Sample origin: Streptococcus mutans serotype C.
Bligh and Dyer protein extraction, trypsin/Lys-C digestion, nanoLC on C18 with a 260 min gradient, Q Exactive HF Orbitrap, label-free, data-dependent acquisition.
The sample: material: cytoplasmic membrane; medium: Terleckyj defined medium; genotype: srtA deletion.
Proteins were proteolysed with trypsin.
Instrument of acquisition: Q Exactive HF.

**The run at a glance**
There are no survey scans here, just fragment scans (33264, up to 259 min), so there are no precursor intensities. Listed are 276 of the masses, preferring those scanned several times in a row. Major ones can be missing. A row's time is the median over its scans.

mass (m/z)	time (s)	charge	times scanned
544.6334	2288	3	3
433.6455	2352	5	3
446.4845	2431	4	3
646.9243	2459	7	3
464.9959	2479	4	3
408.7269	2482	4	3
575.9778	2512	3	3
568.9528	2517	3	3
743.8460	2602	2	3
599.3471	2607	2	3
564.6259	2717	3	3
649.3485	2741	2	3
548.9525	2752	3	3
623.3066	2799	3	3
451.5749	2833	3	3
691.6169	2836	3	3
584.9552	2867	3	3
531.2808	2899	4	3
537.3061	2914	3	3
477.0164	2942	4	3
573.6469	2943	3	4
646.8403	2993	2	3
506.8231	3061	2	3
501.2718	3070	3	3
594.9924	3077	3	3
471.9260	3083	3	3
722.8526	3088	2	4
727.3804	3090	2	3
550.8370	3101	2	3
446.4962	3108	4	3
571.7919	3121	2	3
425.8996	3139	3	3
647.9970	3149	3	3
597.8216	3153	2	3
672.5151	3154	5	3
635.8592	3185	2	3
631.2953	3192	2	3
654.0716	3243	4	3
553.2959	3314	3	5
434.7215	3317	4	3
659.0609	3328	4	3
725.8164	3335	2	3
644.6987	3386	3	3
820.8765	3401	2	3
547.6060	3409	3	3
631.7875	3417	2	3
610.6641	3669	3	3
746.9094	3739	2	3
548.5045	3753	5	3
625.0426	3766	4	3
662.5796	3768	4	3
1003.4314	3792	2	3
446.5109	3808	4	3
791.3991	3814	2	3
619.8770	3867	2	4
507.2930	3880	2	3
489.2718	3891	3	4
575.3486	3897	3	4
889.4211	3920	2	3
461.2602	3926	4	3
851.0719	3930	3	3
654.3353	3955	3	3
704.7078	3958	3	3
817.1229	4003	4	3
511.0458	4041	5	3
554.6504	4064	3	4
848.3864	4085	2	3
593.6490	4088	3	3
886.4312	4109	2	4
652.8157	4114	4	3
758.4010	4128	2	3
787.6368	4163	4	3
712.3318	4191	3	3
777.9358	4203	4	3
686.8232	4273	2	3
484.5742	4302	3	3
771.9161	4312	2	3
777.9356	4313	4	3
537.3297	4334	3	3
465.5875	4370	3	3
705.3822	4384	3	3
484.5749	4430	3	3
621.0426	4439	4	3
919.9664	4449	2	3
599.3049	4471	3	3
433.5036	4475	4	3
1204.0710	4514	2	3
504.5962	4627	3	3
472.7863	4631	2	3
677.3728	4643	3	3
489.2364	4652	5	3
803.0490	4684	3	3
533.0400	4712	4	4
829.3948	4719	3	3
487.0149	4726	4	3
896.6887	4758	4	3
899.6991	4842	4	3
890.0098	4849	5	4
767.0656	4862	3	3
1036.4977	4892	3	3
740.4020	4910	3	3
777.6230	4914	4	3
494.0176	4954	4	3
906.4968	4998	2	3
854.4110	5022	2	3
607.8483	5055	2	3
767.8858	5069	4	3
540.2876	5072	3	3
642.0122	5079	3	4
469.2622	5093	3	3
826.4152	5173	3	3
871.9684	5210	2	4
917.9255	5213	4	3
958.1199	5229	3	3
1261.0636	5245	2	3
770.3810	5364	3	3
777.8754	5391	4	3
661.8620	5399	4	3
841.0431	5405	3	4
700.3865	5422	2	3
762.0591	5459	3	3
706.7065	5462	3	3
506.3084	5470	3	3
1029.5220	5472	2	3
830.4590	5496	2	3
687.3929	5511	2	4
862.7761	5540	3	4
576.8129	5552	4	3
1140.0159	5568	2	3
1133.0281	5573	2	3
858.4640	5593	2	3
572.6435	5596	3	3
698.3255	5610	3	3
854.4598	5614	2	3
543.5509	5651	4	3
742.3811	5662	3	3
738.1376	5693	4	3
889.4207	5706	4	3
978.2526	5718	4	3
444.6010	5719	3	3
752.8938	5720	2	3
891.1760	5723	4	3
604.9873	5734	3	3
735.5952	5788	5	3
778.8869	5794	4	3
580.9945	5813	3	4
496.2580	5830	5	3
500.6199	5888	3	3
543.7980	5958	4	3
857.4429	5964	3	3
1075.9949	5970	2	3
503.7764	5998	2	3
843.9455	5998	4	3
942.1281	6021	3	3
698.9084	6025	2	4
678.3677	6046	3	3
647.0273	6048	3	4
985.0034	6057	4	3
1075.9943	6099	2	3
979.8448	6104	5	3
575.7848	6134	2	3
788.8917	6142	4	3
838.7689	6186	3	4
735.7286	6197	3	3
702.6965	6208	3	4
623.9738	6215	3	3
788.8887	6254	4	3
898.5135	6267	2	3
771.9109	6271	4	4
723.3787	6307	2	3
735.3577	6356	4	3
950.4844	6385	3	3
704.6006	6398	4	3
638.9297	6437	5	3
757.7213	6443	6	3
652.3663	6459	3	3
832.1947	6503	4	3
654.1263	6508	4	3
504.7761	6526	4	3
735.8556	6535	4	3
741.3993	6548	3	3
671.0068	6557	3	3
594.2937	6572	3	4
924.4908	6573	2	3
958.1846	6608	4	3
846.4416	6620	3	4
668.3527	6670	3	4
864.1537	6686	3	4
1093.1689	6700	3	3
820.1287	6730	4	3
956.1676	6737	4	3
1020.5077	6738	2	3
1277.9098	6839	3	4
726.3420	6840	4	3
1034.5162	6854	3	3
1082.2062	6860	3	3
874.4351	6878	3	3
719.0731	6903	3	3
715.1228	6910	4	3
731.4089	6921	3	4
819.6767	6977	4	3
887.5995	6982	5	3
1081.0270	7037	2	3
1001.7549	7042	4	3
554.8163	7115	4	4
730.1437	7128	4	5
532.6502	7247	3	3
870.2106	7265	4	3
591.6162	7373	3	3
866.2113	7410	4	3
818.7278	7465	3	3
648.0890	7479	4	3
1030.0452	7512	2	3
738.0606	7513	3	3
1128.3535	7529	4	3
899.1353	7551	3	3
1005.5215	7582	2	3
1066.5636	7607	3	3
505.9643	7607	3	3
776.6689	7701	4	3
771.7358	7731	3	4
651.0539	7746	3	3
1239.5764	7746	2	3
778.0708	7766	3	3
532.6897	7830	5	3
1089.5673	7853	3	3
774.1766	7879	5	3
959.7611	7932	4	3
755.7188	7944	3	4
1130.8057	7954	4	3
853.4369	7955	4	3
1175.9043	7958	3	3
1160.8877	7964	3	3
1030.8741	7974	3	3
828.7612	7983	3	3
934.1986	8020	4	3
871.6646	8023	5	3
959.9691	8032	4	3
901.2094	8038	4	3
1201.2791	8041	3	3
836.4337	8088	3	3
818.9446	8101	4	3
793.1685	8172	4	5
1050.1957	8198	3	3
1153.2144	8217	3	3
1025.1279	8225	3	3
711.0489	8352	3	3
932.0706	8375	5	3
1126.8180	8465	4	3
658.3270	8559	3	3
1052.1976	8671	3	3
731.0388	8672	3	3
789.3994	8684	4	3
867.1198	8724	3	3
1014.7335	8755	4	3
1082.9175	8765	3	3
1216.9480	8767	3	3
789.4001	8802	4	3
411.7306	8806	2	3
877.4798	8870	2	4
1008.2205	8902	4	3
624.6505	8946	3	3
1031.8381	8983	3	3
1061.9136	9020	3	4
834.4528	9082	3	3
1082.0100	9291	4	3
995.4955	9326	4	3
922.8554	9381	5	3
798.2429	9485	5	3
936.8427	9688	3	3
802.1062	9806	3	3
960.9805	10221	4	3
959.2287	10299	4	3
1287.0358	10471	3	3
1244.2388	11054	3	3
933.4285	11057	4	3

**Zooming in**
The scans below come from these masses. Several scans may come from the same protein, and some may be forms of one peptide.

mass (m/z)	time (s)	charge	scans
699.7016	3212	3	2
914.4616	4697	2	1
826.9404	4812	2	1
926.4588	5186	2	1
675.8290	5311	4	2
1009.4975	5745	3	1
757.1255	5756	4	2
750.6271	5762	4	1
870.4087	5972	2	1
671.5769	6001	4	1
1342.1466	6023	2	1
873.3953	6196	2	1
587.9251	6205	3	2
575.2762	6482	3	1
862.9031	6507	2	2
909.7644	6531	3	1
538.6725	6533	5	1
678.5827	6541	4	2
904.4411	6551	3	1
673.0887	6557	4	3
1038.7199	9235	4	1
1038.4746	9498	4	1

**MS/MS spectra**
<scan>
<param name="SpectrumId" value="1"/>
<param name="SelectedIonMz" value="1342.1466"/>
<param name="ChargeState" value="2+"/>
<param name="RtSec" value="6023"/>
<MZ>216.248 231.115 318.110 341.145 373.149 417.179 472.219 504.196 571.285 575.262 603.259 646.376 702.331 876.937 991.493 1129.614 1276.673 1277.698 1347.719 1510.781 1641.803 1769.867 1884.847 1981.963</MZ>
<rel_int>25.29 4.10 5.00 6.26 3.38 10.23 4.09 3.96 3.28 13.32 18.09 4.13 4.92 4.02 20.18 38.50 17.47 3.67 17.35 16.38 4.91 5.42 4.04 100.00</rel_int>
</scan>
Annotation:
646.376,y6
1129.614,y10
1276.673,y11 +F
1347.719,y12 +A
1510.781,y13 +Y
1641.803,y14 +M
1769.867,y15 +Q
1981.963,y17 +PD
991.493,y17²⁺
231.115,b2 +VM
417.179,b4 +AD
603.259,b5 +W
702.331,b6 +V
876.937,y15-NH3²⁺
575.262,a5
318.110,MAD internal
341.145,PDQ internal
373.149,ADW internal
472.219,ADWV internal
Match: VMADWVPDQMYAFPEKEVVTATR - 0.99

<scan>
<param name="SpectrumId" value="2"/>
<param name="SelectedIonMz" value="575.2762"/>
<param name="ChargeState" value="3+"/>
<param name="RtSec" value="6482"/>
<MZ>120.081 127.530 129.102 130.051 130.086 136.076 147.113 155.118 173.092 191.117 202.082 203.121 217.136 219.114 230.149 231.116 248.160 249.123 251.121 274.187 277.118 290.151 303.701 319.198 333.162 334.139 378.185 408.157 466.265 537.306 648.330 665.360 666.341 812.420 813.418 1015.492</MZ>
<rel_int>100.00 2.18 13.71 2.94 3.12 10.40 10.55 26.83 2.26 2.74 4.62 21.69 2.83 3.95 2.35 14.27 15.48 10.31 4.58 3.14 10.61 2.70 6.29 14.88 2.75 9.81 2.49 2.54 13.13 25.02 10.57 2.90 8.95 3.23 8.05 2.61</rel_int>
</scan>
Annotation:
147.113,y1 +K
248.160,y2 +T
319.198,y3 +A
466.265,y4 +F
537.306,y5 +A
665.360,y6 +Q
231.116,b2 +VM
378.185,b3 +F
129.102,y1-H2O
130.086,y1-NH3
230.149,y2-H2O
648.330,y6-NH3
203.121,a2
173.092,AT internal
191.117,AF-CO internal
202.082,SN internal
219.114,AF internal
249.123,FE-CO internal
277.118,FE internal
290.151,AFA internal
334.139,FEG internal
408.157,MFE internal
120.081,Imm-F
Match: VMFEGFSNFQAFATK - 0.99

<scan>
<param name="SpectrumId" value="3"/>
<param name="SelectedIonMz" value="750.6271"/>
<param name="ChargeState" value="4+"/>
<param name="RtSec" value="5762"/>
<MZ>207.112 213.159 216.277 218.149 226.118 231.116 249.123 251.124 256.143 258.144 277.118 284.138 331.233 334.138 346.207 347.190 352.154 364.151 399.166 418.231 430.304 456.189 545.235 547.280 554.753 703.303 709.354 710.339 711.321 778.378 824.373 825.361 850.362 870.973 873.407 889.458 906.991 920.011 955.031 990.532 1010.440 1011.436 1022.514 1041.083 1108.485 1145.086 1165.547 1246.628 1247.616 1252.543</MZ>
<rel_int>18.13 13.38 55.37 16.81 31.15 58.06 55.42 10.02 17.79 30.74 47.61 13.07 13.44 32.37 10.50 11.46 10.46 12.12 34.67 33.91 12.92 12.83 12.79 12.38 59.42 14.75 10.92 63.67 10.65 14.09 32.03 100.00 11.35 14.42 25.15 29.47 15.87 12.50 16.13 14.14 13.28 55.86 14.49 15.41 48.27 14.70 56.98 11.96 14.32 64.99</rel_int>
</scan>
Annotation:
218.149,y2 +AK
331.233,y3 +I
430.304,y4 +V
870.973,y15²⁺
1145.086,y20²⁺
231.116,b2 +VM
711.321,b6
824.373,b21³⁺
Match: VMFEGFSN(+0.98)FQAFATKKEEYTNVVIAK - 0.35; else VMFEGFSNFQAFATKKEEYTN(+0.98)VVIAK - 0.20; else VMFEGFSNFQ(+0.98)AFATKKEEYTNVVIAK - 0.15
These differ only in where the modification sits.

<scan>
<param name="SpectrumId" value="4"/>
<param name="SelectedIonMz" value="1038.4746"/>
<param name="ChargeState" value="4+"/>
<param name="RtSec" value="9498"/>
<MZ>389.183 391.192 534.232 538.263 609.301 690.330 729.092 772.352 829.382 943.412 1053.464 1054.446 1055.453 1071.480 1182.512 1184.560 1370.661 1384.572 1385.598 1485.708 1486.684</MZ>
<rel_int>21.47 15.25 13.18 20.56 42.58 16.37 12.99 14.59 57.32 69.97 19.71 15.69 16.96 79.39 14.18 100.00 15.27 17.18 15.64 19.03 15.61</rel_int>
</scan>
Annotation:
391.192,y3 +TDR
538.263,y4 +F
609.301,y5 +A
772.352,y6 +Y
829.382,y7 +G
943.412,y8 +N
1071.480,y9 +Q
1184.560,y10 +I
1370.661,y12 +SV
1485.708,y13 +D
534.232,b4
690.330,b6 +GV
1053.464,b9 +TDF
1182.512,b10 +E
1384.572,b12 +MA
1054.446,y9-NH3
389.183,PQY internal
1055.453,y9-NH3 M+1
Match: FAEWGVTDFEMAPQYVSSTDGSFLDSVIQNGYAFTDR - 0.90

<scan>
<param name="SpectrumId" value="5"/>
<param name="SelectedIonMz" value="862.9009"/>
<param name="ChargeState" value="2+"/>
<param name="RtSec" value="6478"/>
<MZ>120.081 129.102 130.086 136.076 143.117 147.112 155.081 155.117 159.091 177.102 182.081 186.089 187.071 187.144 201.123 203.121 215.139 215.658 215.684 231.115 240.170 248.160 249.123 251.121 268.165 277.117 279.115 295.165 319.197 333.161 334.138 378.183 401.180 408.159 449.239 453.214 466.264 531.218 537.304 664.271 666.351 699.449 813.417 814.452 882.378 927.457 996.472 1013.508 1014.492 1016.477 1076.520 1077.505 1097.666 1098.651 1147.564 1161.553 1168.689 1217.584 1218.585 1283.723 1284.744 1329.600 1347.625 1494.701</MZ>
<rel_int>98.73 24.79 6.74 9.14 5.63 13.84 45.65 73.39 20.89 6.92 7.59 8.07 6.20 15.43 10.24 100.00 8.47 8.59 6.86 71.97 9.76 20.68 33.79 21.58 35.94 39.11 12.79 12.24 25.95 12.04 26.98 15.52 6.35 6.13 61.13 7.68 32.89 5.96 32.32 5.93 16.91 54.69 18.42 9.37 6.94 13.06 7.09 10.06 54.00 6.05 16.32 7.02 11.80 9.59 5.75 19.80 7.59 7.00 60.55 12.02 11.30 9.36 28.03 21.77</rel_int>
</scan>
Compared with scan 2, this peptide measures about 0.98 Da heavier. Shared peaks include scan 2's b2, b3, y1, y2, y3, y4 and y5. Shifted by that mass: scan 2's y6 to 666.351.
Annotation:
147.112,y1 +K
248.160,y2 +T
319.197,y3 +A
466.264,y4 +F
537.304,y5 +A
666.351,y6 +Q(+0.98)
813.417,y7 +F
927.457,y8 +N
1014.492,y9 +S
1161.553,y10 +F
1218.585,y11 +G
1347.625,y12 +E
1494.701,y13 +F
231.115,b2 +VM
378.183,b3 +F
129.102,y1-H2O
130.086,y1-NH3
449.239,y4-NH3
996.472,y9-H2O
1329.600,y12-H2O
203.121,a2
187.071,EG internal
249.123,FE-CO internal
251.121,MF-CO internal
277.117,FE internal
279.115,MF internal
334.138,FEG internal
408.159,MFE internal
120.081,Imm-F
Match: VMFEGFSNFQ(+0.98)AFATK - 0.99

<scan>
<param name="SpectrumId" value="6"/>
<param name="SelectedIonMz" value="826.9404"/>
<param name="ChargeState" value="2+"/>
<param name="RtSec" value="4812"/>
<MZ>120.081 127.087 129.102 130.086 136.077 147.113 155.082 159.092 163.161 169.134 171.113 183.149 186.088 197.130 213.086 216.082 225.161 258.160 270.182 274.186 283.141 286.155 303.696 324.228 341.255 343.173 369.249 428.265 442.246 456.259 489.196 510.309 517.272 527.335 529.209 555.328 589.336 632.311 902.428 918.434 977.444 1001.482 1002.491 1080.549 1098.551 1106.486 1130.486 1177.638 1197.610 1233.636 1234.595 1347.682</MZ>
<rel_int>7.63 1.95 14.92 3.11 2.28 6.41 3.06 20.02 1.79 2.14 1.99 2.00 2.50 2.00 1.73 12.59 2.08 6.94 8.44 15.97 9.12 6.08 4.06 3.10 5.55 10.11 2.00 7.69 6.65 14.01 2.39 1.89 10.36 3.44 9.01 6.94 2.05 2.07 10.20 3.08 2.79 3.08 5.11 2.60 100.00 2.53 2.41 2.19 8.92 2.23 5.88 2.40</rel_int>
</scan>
Annotation:
274.186,y2 +VR
517.272,y4 +QD
632.311,y5 +D
902.428,y9
1001.482,y10 +V
1098.551,y11 +P
1197.610,y12 +V
171.113,b2 +LG
270.182,b3 +V
456.259,b4 +W
555.328,b5 +V
1080.549,y11-H2O
428.265,a4
527.335,a5
258.160,VW-CO internal
286.155,VW internal
343.173,GVW internal
442.246,GVWV internal
159.092,Imm-W
Match: LGVWVPVGAAADQDVR - 0.99

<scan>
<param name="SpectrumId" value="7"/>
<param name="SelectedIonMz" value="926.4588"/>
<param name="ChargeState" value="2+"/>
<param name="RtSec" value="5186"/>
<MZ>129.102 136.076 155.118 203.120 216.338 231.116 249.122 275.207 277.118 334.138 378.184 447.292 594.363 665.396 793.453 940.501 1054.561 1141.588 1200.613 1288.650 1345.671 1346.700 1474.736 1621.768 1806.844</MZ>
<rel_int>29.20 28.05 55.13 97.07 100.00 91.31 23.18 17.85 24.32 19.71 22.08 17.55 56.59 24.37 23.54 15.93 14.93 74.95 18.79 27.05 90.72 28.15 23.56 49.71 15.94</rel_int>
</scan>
Compared with scan 2, the neutral mass is about 128.10 Da heavier. Shared peaks include that scan's b2 and b3. Moved by the same mass: scan 2's y1 to 275.207 (y2 here), y3 to 447.292 (y4 here), y4 to 594.363 (y5 here), y5 to 665.396 (y6 here), y6 to 793.453 (y7 here).
Annotation:
275.207,y2 +KK
447.292,y4 +AT
594.363,y5 +F
665.396,y6 +A
793.453,y7 +Q
1054.561,y9 +NF
1141.588,y10 +S
1288.650,y11 +F
1345.671,y12 +G
1474.736,y13 +E
231.116,b2 +VM
378.184,b3 +F
129.102,y1-H2O
203.120,a2
249.122,FE-CO internal
277.118,FE internal
334.138,FEG internal
Match: VMFEGFSNFQAFATKK - 0.99

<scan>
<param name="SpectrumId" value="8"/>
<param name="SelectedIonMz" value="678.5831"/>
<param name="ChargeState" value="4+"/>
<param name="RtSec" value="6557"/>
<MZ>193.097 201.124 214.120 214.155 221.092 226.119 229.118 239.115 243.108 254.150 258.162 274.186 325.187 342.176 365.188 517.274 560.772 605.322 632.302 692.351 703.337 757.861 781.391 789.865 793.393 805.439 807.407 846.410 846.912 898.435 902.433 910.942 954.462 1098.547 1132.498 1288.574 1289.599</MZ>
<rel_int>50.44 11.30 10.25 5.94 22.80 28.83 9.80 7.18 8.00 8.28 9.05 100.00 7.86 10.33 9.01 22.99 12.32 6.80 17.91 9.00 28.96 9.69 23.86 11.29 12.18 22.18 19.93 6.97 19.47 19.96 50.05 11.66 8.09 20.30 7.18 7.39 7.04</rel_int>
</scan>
Annotation: none made
Match: no reliable match

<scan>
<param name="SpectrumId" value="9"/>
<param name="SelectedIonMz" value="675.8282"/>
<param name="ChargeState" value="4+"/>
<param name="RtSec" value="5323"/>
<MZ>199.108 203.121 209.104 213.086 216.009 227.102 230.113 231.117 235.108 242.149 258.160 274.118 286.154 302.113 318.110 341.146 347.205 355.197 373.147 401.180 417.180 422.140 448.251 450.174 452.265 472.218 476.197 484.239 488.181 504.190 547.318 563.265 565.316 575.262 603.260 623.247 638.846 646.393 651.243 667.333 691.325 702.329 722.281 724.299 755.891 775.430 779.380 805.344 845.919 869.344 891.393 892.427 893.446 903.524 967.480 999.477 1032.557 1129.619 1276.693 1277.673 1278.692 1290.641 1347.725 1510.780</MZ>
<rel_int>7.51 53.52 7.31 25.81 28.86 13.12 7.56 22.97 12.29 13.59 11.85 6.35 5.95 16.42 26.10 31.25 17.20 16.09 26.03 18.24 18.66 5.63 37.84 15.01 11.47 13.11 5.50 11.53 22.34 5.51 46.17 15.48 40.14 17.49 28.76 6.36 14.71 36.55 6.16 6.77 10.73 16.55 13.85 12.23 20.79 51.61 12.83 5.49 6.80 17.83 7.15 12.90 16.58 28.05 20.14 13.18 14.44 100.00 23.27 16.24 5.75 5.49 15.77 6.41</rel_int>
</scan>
Annotation:
347.205,y3 +ATR
448.251,y4 +T
547.318,y5 +V
646.393,y6 +V
775.430,y7 +E
903.524,y8 +K
452.265,y8²⁺
1032.557,y9 +E
1129.619,y10 +P
565.316,y10²⁺
1276.693,y11 +F
638.846,y11²⁺
1347.725,y12 +A
1510.780,y13 +Y
755.891,y13²⁺
893.446,y15²⁺ +QM(+15.99)
999.477,y17²⁺ +PD
231.117,b2 +VM
417.180,b4 +AD
603.260,b5 +W
702.329,b6 +V
258.160,y2-H2O
967.480,y17-CH4SO²⁺
203.121,a2
575.262,a5
199.108,PE-CO internal
213.086,PD internal
227.102,PE internal
235.108,YA internal
274.118,DW-CO internal
286.154,WV internal
302.113,DW internal
318.110,MAD internal
341.146,PDQ internal
355.197,PEK internal
401.180,DWV internal
472.218,ADWV internal
484.239,PEKE internal
488.181,PDQM(+15.99) internal
504.190,MADW internal
651.243,PDQM(+15.99)Y internal
722.281,PDQM(+15.99)YA internal
Match: VMADWVPDQM(+15.99)YAFPEKEVVTATR with an M+1 precursor - 0.99

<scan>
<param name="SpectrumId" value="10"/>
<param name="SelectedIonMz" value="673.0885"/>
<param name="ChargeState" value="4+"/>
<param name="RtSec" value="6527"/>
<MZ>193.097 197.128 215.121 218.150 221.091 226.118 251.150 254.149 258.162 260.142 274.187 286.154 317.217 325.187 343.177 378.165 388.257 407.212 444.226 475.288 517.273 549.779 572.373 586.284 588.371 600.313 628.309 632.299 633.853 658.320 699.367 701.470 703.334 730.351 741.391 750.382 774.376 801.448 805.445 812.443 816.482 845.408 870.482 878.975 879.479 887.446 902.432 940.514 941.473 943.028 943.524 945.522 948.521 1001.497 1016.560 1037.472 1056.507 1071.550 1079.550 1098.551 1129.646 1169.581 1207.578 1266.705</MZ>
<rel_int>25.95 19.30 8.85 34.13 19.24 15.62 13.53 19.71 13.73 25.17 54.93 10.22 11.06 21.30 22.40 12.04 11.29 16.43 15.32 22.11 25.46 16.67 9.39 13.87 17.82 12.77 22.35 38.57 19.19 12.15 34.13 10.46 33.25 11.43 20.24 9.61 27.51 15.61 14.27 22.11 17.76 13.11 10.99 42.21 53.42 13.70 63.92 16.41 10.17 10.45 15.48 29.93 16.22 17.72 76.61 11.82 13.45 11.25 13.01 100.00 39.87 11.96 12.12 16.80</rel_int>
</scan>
Against scan 6, the neutral mass is about 1036.46 Da heavier. The peaks in common include scan 6's y2, y4, y5, y9, y10 and y11. Moved by the same mass: that scan's b2 to 1207.578 (b12 here).
Annotation:
274.187,y2 +VR
517.273,y4 +QD
632.299,y5 +D
703.334,y6 +A
774.376,y7 +A
845.408,y8 +A
902.432,y9 +G
1001.497,y10 +V
1098.551,y11 +P
549.779,y11²⁺
221.091,b2 +GY
730.351,b7
1037.472,b10 +SGY
1207.578,b12 +LG
193.097,a2
254.149,PVG internal
325.187,PQV internal
343.177,GVW internal
Match: GYANPQVSGYLGVWVPVGAAADQDVR - 0.99
Likely also present: MKFTELHLAEDILSAVAK, charge 3, m/z 672.70; its peaks: y2 218.150, b2 260.142, y3 317.217, y4 388.257, b3 407.212, y5 475.288, y6 588.371, b6 750.382, y8 816.482, b7 887.446, y9 945.522, y10 1016.560, y11 1129.646, y12 1266.705

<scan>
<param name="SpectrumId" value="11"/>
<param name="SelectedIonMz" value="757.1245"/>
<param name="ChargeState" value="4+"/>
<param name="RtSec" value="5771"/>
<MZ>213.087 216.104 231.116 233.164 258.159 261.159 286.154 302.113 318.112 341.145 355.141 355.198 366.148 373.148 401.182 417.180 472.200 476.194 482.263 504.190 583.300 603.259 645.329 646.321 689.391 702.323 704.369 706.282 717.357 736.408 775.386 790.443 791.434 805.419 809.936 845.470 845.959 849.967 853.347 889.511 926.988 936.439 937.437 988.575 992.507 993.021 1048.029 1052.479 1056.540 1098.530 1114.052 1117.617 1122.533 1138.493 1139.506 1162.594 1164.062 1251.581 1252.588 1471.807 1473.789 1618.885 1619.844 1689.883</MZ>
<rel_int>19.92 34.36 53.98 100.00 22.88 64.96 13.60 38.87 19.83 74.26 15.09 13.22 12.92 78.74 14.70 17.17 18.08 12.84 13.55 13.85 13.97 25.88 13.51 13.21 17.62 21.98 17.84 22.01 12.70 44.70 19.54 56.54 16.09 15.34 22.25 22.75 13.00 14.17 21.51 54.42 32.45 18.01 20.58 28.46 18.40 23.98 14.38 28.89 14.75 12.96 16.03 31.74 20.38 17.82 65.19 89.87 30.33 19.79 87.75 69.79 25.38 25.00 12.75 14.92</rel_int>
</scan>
Against scan 1, this peptide measures about 342.19 Da heavier. Shared peaks include that scan's b2, b4, b5 and b6. Moved by the same mass, divided by the ion's charge: that scan's y6 to 988.575 (y9 here), y10 to 1471.807 (y13 here), y11 to 1618.885 (y14 here), y17²⁺ to 1162.594 (y20²⁺ here).
Annotation:
689.391,y6
790.443,y7 +T
889.511,y8 +V
988.575,y9 +V
1117.617,y10 +E
1471.807,y13 +PEK
736.408,y13²⁺
1618.885,y14 +F
809.936,y14²⁺
845.470,y15²⁺ +A
926.988,y16²⁺ +Y
992.507,y17²⁺ +M
1056.540,y18²⁺ +Q
1114.052,y19²⁺ +D
1162.594,y20²⁺ +P
775.386,y20³⁺
231.116,b2 +VM
417.180,b4 +AD
603.259,b5 +W
702.323,b6 +V
1048.029,y18-NH3²⁺
318.112,MAD internal
341.145,PDQ internal
355.198,PEK internal
366.148,MYA internal
373.148,ADW internal
401.182,DWV internal
504.190,MADW internal
706.282,PDQMYA internal
Match: VMADWVPDQMYAFPEKEVVTATRVDK - 0.99

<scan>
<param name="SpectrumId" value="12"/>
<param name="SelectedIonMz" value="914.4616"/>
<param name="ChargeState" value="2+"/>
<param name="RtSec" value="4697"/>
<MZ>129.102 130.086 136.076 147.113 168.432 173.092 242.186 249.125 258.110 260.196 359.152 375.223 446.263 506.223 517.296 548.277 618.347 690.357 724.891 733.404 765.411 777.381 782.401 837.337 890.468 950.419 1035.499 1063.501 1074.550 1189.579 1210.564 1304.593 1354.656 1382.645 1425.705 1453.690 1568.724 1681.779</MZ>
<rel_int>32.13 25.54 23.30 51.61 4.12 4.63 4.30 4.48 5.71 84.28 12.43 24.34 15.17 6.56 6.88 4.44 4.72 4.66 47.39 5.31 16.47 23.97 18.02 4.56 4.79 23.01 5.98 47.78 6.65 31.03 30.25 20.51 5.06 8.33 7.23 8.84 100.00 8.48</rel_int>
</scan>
Annotation:
147.113,y1 +K
260.196,y2 +I
375.223,y3 +D
446.263,y4 +A
517.296,y5 +A
618.347,y6 +T
765.411,y7 +F
724.891,y13²⁺
782.401,y14²⁺ +N(+0.98)
837.337,b7
950.419,b8 +L
1063.501,b9 +I
1210.564,b10 +F
1382.645,b12 +TA
1453.690,b13 +A
1568.724,b14 +D
129.102,y1-H2O
130.086,y1-NH3
242.186,y2-H2O
1354.656,a12
1425.705,a13
173.092,TA internal
249.125,FT internal
359.152,TAAD internal
136.076,Imm-Y
Match: YTN(+0.98)DRGELIFTAADIK - 0.98

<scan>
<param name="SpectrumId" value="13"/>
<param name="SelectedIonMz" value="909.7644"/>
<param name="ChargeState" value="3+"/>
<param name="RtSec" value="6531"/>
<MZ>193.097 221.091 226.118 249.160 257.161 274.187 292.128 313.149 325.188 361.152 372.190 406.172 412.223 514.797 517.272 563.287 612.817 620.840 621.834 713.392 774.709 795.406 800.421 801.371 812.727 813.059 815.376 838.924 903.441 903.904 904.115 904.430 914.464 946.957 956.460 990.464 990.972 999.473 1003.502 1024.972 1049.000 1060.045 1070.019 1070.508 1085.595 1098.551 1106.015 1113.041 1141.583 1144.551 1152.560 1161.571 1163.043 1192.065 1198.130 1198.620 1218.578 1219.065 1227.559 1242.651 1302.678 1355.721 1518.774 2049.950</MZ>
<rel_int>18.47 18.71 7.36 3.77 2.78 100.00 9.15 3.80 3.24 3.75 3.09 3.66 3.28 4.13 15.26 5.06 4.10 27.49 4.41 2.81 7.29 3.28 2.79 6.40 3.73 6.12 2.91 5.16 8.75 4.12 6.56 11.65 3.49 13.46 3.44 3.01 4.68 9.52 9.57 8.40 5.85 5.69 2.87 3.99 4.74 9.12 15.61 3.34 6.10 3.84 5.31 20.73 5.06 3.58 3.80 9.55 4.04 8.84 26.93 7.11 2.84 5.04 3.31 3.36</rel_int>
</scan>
Annotation:
274.187,y2 +VR
517.272,y4 +QD
999.473,y19²⁺
1049.000,y20²⁺ +V
1113.041,y21²⁺ +Q
1161.571,y22²⁺ +P
1218.578,y23²⁺ +N
812.727,y23³⁺
221.091,b2 +GY
292.128,b3 +A
406.172,b4 +N
257.161,y2-NH3
372.190,y3-NH3
946.957,y18-H2O²⁺
990.464,y19-H2O²⁺
1152.560,y22-H2O²⁺
193.097,a2
226.118,PQ internal
325.188,PQV internal
813.059,y23³⁺ M+1
990.972,y19-H2O²⁺ M+1
Match: GYANPQVSGYLGVWVPVGAAADQDVR and a calcium ion in place of two protons (+37.947 Da), position not fixed by the fragments - 0.40

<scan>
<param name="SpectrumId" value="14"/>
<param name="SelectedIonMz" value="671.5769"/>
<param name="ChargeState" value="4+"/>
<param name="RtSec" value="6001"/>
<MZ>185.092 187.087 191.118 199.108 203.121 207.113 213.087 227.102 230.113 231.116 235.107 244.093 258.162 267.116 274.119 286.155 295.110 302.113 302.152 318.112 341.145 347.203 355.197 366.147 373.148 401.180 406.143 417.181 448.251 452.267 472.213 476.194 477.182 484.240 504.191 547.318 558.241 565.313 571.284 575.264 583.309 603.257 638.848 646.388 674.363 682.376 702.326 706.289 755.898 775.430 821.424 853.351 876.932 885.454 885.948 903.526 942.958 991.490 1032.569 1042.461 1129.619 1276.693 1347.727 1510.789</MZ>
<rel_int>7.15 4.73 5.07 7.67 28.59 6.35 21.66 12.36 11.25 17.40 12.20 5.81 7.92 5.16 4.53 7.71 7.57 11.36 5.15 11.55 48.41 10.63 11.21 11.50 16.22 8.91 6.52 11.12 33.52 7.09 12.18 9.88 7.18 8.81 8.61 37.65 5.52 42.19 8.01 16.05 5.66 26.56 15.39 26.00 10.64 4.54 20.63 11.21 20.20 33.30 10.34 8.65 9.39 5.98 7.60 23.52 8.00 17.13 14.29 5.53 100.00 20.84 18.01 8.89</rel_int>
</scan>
The same neutral mass as scan 1, in a different charge state and at about the same time. The peaks in common include that scan's b5, b6, y6, y10, y11, y12, y13 and y17²⁺.
Annotation:
347.203,y3 +ATR
448.251,y4 +T
547.318,y5 +V
646.388,y6 +V
775.430,y7 +E
903.526,y8 +K
452.267,y8²⁺
1032.569,y9 +E
1129.619,y10 +P
565.313,y10²⁺
1276.693,y11 +F
638.848,y11²⁺
1347.727,y12 +A
674.363,y12²⁺
1510.789,y13 +Y
755.898,y13²⁺
821.424,y14²⁺ +M
885.454,y15²⁺ +Q
942.958,y16²⁺ +D
991.490,y17²⁺ +P
231.116,b2 +VM
302.152,b3 +A
417.181,b4 +D
603.257,b5 +W
702.326,b6 +V
1042.461,b9 +PDQ
876.932,y15-NH3²⁺
203.121,a2
575.264,a5
185.092,PD-CO internal
199.108,PE-CO internal
207.113,YA-CO internal
213.087,PD internal
227.102,PE internal
235.107,YA internal
244.093,DQ internal
258.162,WV-CO internal
267.116,MY-CO internal
274.119,DW-CO internal
286.155,WV internal
295.110,MY internal
302.113,DW internal
318.112,MAD internal
341.145,PDQ internal
355.197,PEK internal
366.147,MYA internal
373.148,ADW internal
401.180,DWV internal
484.240,PEKE internal
504.191,MADW internal
583.309,PEKEV internal
682.376,PEKEVV internal
706.289,PDQMYA internal
885.948,y15²⁺ M+1
Match: VMADWVPDQMYAFPEKEVVTATR - 0.99

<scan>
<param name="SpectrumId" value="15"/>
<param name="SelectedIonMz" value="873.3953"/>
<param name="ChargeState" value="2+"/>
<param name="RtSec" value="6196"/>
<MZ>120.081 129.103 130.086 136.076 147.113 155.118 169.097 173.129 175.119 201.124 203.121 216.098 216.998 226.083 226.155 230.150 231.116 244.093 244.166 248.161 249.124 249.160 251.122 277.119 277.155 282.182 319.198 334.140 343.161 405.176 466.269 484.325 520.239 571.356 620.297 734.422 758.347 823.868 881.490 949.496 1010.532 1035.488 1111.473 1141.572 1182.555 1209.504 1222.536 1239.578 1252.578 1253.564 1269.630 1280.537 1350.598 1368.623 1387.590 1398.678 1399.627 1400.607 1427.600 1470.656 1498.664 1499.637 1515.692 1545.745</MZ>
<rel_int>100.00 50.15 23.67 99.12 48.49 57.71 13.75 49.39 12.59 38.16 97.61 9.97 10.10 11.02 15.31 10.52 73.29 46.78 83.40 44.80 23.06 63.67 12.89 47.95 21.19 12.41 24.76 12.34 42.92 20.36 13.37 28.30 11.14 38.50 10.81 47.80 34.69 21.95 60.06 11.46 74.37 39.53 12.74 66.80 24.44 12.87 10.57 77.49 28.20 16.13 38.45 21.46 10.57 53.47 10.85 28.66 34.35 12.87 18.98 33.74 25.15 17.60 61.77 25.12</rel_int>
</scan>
Annotation: none made
Match: not identified

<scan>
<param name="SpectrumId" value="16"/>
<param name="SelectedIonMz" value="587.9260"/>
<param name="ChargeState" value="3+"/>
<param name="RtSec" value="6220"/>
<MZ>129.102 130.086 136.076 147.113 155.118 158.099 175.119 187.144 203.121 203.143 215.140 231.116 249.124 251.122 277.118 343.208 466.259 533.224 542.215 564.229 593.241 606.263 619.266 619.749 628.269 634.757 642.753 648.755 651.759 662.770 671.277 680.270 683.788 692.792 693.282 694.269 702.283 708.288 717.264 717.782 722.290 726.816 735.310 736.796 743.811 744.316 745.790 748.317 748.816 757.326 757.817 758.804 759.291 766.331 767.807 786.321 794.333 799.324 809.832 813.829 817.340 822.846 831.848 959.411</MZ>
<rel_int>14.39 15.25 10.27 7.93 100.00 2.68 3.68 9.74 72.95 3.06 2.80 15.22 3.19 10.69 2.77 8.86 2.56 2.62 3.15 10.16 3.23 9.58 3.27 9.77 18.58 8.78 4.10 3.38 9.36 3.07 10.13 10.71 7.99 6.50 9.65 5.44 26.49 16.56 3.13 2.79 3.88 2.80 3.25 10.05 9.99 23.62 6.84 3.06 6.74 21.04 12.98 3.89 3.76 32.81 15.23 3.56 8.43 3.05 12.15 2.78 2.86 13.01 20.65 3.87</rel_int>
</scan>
Annotation:
147.113,y1 +K
466.259,y4 +FAT
692.792,y12²⁺
766.331,y13²⁺ +F
831.848,y14²⁺ +M
231.116,b2 +VM
129.102,y1-H2O
130.086,y1-NH3
683.788,y12-H2O²⁺
757.326,y13-H2O²⁺
757.817,y13-NH3²⁺
822.846,y14-H2O²⁺
203.121,a2
Match: VMFEGFSNFQAFATK and a calcium ion in place of two protons (+37.947 Da), position not fixed by the fragments - 0.40

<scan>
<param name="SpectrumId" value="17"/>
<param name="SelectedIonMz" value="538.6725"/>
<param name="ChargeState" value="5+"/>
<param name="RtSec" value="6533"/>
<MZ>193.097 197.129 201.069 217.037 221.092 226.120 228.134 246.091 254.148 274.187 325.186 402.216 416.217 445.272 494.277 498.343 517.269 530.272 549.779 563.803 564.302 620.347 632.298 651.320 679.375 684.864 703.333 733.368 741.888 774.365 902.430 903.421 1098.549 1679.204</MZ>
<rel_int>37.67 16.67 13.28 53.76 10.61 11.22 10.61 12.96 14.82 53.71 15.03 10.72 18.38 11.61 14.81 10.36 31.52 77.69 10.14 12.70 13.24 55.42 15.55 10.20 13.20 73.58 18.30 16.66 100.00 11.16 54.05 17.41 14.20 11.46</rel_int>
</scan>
Same neutral mass as scan 10, at another charge and at about the same time. Recurring here: that scan's y2, y4, y5, y6, y7, y9, y11 and y11²⁺.
Annotation:
274.187,y2 +VR
517.269,y4 +QD
632.298,y5 +D
703.333,y6 +A
774.365,y7 +A
902.430,y9 +GA
1098.549,y11 +PV
549.779,y11²⁺
741.888,y14²⁺ +VWV
221.092,b2 +GY
733.368,y14-NH3²⁺
193.097,a2
197.129,VP internal
228.134,QV internal
254.148,PVG internal
325.186,PQV internal
Match: GYANPQVSGYLGVWVPVGAAADQDVR - 0.90

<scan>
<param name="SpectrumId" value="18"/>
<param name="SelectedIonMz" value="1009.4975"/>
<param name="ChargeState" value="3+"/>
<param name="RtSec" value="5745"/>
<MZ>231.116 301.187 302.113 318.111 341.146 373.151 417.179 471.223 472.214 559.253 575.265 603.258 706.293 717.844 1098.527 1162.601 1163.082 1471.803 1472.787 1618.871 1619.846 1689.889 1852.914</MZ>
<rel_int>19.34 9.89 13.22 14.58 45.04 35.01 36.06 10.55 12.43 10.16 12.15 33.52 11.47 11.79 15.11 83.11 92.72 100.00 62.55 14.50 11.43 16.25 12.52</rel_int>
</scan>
Annotation:
1471.803,y13
1618.871,y14 +F
231.116,b2 +VM
417.179,b4 +AD
603.258,b5 +W
575.265,a5
302.113,DW internal
318.111,MAD internal
341.146,PDQ internal
373.151,ADW internal
472.214,ADWV internal
Match: VMADWVPDQMYAFPEKEVVTATRVDK with an M+1 precursor - 0.50; else VMADWVPDQ(+0.98)MYAFPEKEVVTATRVDK - 0.40
Deamidation and a 13C precursor both add about 1 Da.

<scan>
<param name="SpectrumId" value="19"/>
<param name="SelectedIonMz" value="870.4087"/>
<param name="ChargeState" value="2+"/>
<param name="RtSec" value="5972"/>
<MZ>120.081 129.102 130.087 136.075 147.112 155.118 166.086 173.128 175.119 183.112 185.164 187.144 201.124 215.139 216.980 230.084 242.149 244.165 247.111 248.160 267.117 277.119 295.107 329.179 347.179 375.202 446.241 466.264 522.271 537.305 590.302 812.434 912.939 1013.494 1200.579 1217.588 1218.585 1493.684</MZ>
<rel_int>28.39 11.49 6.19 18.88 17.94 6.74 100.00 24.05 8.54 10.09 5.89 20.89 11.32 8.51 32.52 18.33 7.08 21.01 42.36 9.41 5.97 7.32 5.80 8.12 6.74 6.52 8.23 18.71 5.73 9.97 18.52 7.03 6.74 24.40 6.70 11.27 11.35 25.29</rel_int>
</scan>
Relative to scan 2, the neutral mass is about 16.00 Da heavier. The peaks in common include that scan's y1, y2, y4 and y5. Shifted by that mass: that scan's b2 to 247.111.
Annotation:
147.112,y1 +K
248.160,y2 +T
466.264,y4 +FA
537.305,y5 +A
812.434,y7 +FQ
1013.494,y9 +SN
1217.588,y11 +GF
1493.684,y13 +FE
247.111,b2 +VM(+15.99)
129.102,y1-H2O
130.087,y1-NH3
1200.579,y11-NH3
183.112,b2-CH4SO
120.081,Imm-F
1218.585,y11 M+1
Match: VM(+15.99)FEGFSNFQAFATK - 0.99

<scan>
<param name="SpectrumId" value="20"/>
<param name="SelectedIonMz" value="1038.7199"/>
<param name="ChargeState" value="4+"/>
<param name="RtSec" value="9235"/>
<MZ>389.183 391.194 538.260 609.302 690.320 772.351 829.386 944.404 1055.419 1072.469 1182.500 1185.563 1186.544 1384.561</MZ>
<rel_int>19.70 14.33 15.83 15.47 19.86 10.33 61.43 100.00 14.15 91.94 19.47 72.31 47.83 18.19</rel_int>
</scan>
Against scan 4, the neutral mass is about 0.98 Da heavier. Recurring here: scan 4's b6, b10, b12, y3, y4, y5, y6 and y7. Moved by the same mass: that scan's y8 to 944.404, y9 to 1072.469, y10 to 1185.563.
Annotation:
391.194,y3 +TDR
538.260,y4 +F
609.302,y5 +A
772.351,y6 +Y
829.386,y7 +G
944.404,y8 +N(+0.98)
1072.469,y9 +Q
1185.563,y10 +I
690.320,b6
1182.500,b10
1384.561,b12 +MA
389.183,PQY internal
Match: FAEWGVTDFEMAPQYVSSTDGSFLDSVIQN(+0.98)GYAFTDR - 0.90

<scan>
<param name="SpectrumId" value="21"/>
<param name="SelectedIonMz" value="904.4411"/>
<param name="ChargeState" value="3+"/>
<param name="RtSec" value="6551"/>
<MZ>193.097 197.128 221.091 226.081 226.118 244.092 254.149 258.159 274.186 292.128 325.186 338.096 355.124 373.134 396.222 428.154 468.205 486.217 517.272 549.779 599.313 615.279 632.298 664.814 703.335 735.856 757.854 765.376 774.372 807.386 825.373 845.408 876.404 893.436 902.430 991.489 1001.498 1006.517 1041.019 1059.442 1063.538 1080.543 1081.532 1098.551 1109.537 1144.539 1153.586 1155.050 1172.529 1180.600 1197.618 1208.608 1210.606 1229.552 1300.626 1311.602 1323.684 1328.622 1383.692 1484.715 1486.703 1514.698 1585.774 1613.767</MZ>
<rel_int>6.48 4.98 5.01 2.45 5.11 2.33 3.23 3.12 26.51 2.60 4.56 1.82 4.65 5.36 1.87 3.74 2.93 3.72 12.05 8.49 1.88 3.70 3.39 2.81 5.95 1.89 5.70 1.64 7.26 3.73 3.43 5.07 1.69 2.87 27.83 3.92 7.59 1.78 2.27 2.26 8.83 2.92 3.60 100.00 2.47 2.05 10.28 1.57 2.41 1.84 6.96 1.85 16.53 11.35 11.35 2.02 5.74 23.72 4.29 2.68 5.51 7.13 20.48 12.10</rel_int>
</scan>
Annotation: none made
Match: not identified

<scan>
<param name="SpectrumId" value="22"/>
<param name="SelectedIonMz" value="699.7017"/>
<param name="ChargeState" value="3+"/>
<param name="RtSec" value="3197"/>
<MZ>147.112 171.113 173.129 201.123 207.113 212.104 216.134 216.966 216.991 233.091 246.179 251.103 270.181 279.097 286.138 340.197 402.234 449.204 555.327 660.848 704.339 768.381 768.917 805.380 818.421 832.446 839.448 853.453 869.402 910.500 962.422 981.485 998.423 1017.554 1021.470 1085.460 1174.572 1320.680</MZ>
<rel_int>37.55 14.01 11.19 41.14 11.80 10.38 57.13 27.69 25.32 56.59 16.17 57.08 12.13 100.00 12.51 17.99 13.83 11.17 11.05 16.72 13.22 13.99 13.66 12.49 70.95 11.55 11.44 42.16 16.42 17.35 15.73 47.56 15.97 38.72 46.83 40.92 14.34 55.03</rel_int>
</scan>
Annotation:
147.112,y1 +K
246.179,y2 +V
818.421,y8
981.485,y9 +Y
1320.680,y12 +PNK
660.848,y12²⁺
853.453,y16²⁺
279.097,b2 +YD
449.204,b4 +LG
251.103,a2
171.113,LG internal
173.129,IS-CO internal
201.123,IS internal
212.104,PN internal
216.134,SK internal
286.138,DLG internal
340.197,KPN internal
Match: YDLGISKPNKYGTADDLVK - 0.90

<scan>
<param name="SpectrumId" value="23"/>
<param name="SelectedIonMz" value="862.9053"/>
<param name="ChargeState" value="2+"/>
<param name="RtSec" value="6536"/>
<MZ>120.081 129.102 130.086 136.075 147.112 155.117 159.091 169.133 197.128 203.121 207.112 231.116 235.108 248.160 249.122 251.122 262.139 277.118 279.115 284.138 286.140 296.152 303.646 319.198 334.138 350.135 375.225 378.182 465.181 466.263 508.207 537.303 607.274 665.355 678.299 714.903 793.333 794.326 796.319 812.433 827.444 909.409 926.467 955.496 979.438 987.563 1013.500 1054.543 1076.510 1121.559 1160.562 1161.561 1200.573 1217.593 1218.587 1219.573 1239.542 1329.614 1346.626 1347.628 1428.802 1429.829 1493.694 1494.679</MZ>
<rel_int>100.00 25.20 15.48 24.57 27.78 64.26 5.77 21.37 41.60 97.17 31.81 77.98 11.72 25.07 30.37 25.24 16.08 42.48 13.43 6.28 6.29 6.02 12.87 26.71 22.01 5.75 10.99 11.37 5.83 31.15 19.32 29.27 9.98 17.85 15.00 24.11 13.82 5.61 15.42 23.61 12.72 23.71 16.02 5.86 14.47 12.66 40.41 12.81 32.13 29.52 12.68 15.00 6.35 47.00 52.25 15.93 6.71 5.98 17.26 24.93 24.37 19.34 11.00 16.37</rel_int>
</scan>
Annotation: none made
Match: no confident match

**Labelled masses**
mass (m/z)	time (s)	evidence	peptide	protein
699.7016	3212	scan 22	YDLGISKPNKYGTADDLVK	gtfB (or a close relative)
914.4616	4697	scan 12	YTN(+0.98)DRGELIFTAADIK	gtfB (or a close relative)
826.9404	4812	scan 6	LGVWVPVGAAADQDVR	gtfB (or a close relative)
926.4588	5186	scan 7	VMFEGFSNFQAFATKK	gtfB (or a close relative)
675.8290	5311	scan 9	VMADWVPDQM(+15.99)YAFPEKEVVTATR with an M+1 precursor	gtfB
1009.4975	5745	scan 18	VMADWVPDQMYAFPEKEVVTATRVDK with an M+1 precursor (uncertain)	gtfB
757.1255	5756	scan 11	VMADWVPDQMYAFPEKEVVTATRVDK	gtfB
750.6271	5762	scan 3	VMFEGFSN(+0.98)FQAFATKKEEYTNVVIAK (only a guess)	gtfB (or a close relative), if the peptide is right
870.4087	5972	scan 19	VM(+15.99)FEGFSNFQAFATK	gtfB (or a close relative)
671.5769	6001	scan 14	VMADWVPDQMYAFPEKEVVTATR	gtfB
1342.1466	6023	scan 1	VMADWVPDQMYAFPEKEVVTATR	gtfB
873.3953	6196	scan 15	unknown	-
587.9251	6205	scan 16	VMFEGFSNFQAFATK with a calcium ion in place of two protons (+37.947 Da); the site is not settled (only a guess)	gtfB (or a close relative), if the peptide is right
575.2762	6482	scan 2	VMFEGFSNFQAFATK	gtfB (or a close relative)
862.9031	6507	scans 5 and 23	VMFEGFSNFQ(+0.98)AFATK	gtfB (or a close relative)
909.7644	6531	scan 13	GYANPQVSGYLGVWVPVGAAADQDVR + a calcium ion in place of two protons (+37.947 Da) (site open) (only a guess)	gtfB (or a close relative), if the peptide is right
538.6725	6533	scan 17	GYANPQVSGYLGVWVPVGAAADQDVR	gtfB (or a close relative)
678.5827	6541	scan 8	unknown	-
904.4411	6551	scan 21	unknown	-
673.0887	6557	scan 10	GYANPQVSGYLGVWVPVGAAADQDVR	gtfB (or a close relative)
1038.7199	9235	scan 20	FAEWGVTDFEMAPQYVSSTDGSFLDSVIQN(+0.98)GYAFTDR	gtfB (or a close relative)
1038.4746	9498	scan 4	FAEWGVTDFEMAPQYVSSTDGSFLDSVIQNGYAFTDR	gtfB (or a close relative)

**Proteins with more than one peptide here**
- Scans 1, 2, 4, 5, 6, 7, 9, 10, 11, 12, 14, 17, 18, 19, 20 and 22: 9 peptides of Glucosyltransferase-I (gtfB, P08987). These scans cover residues 764-805, 829-844, 859-914 and 926-951 of its 1476 residues. 7 of the peptides could also come from a close relative. Scans 3, 13 and 16 may belong here too.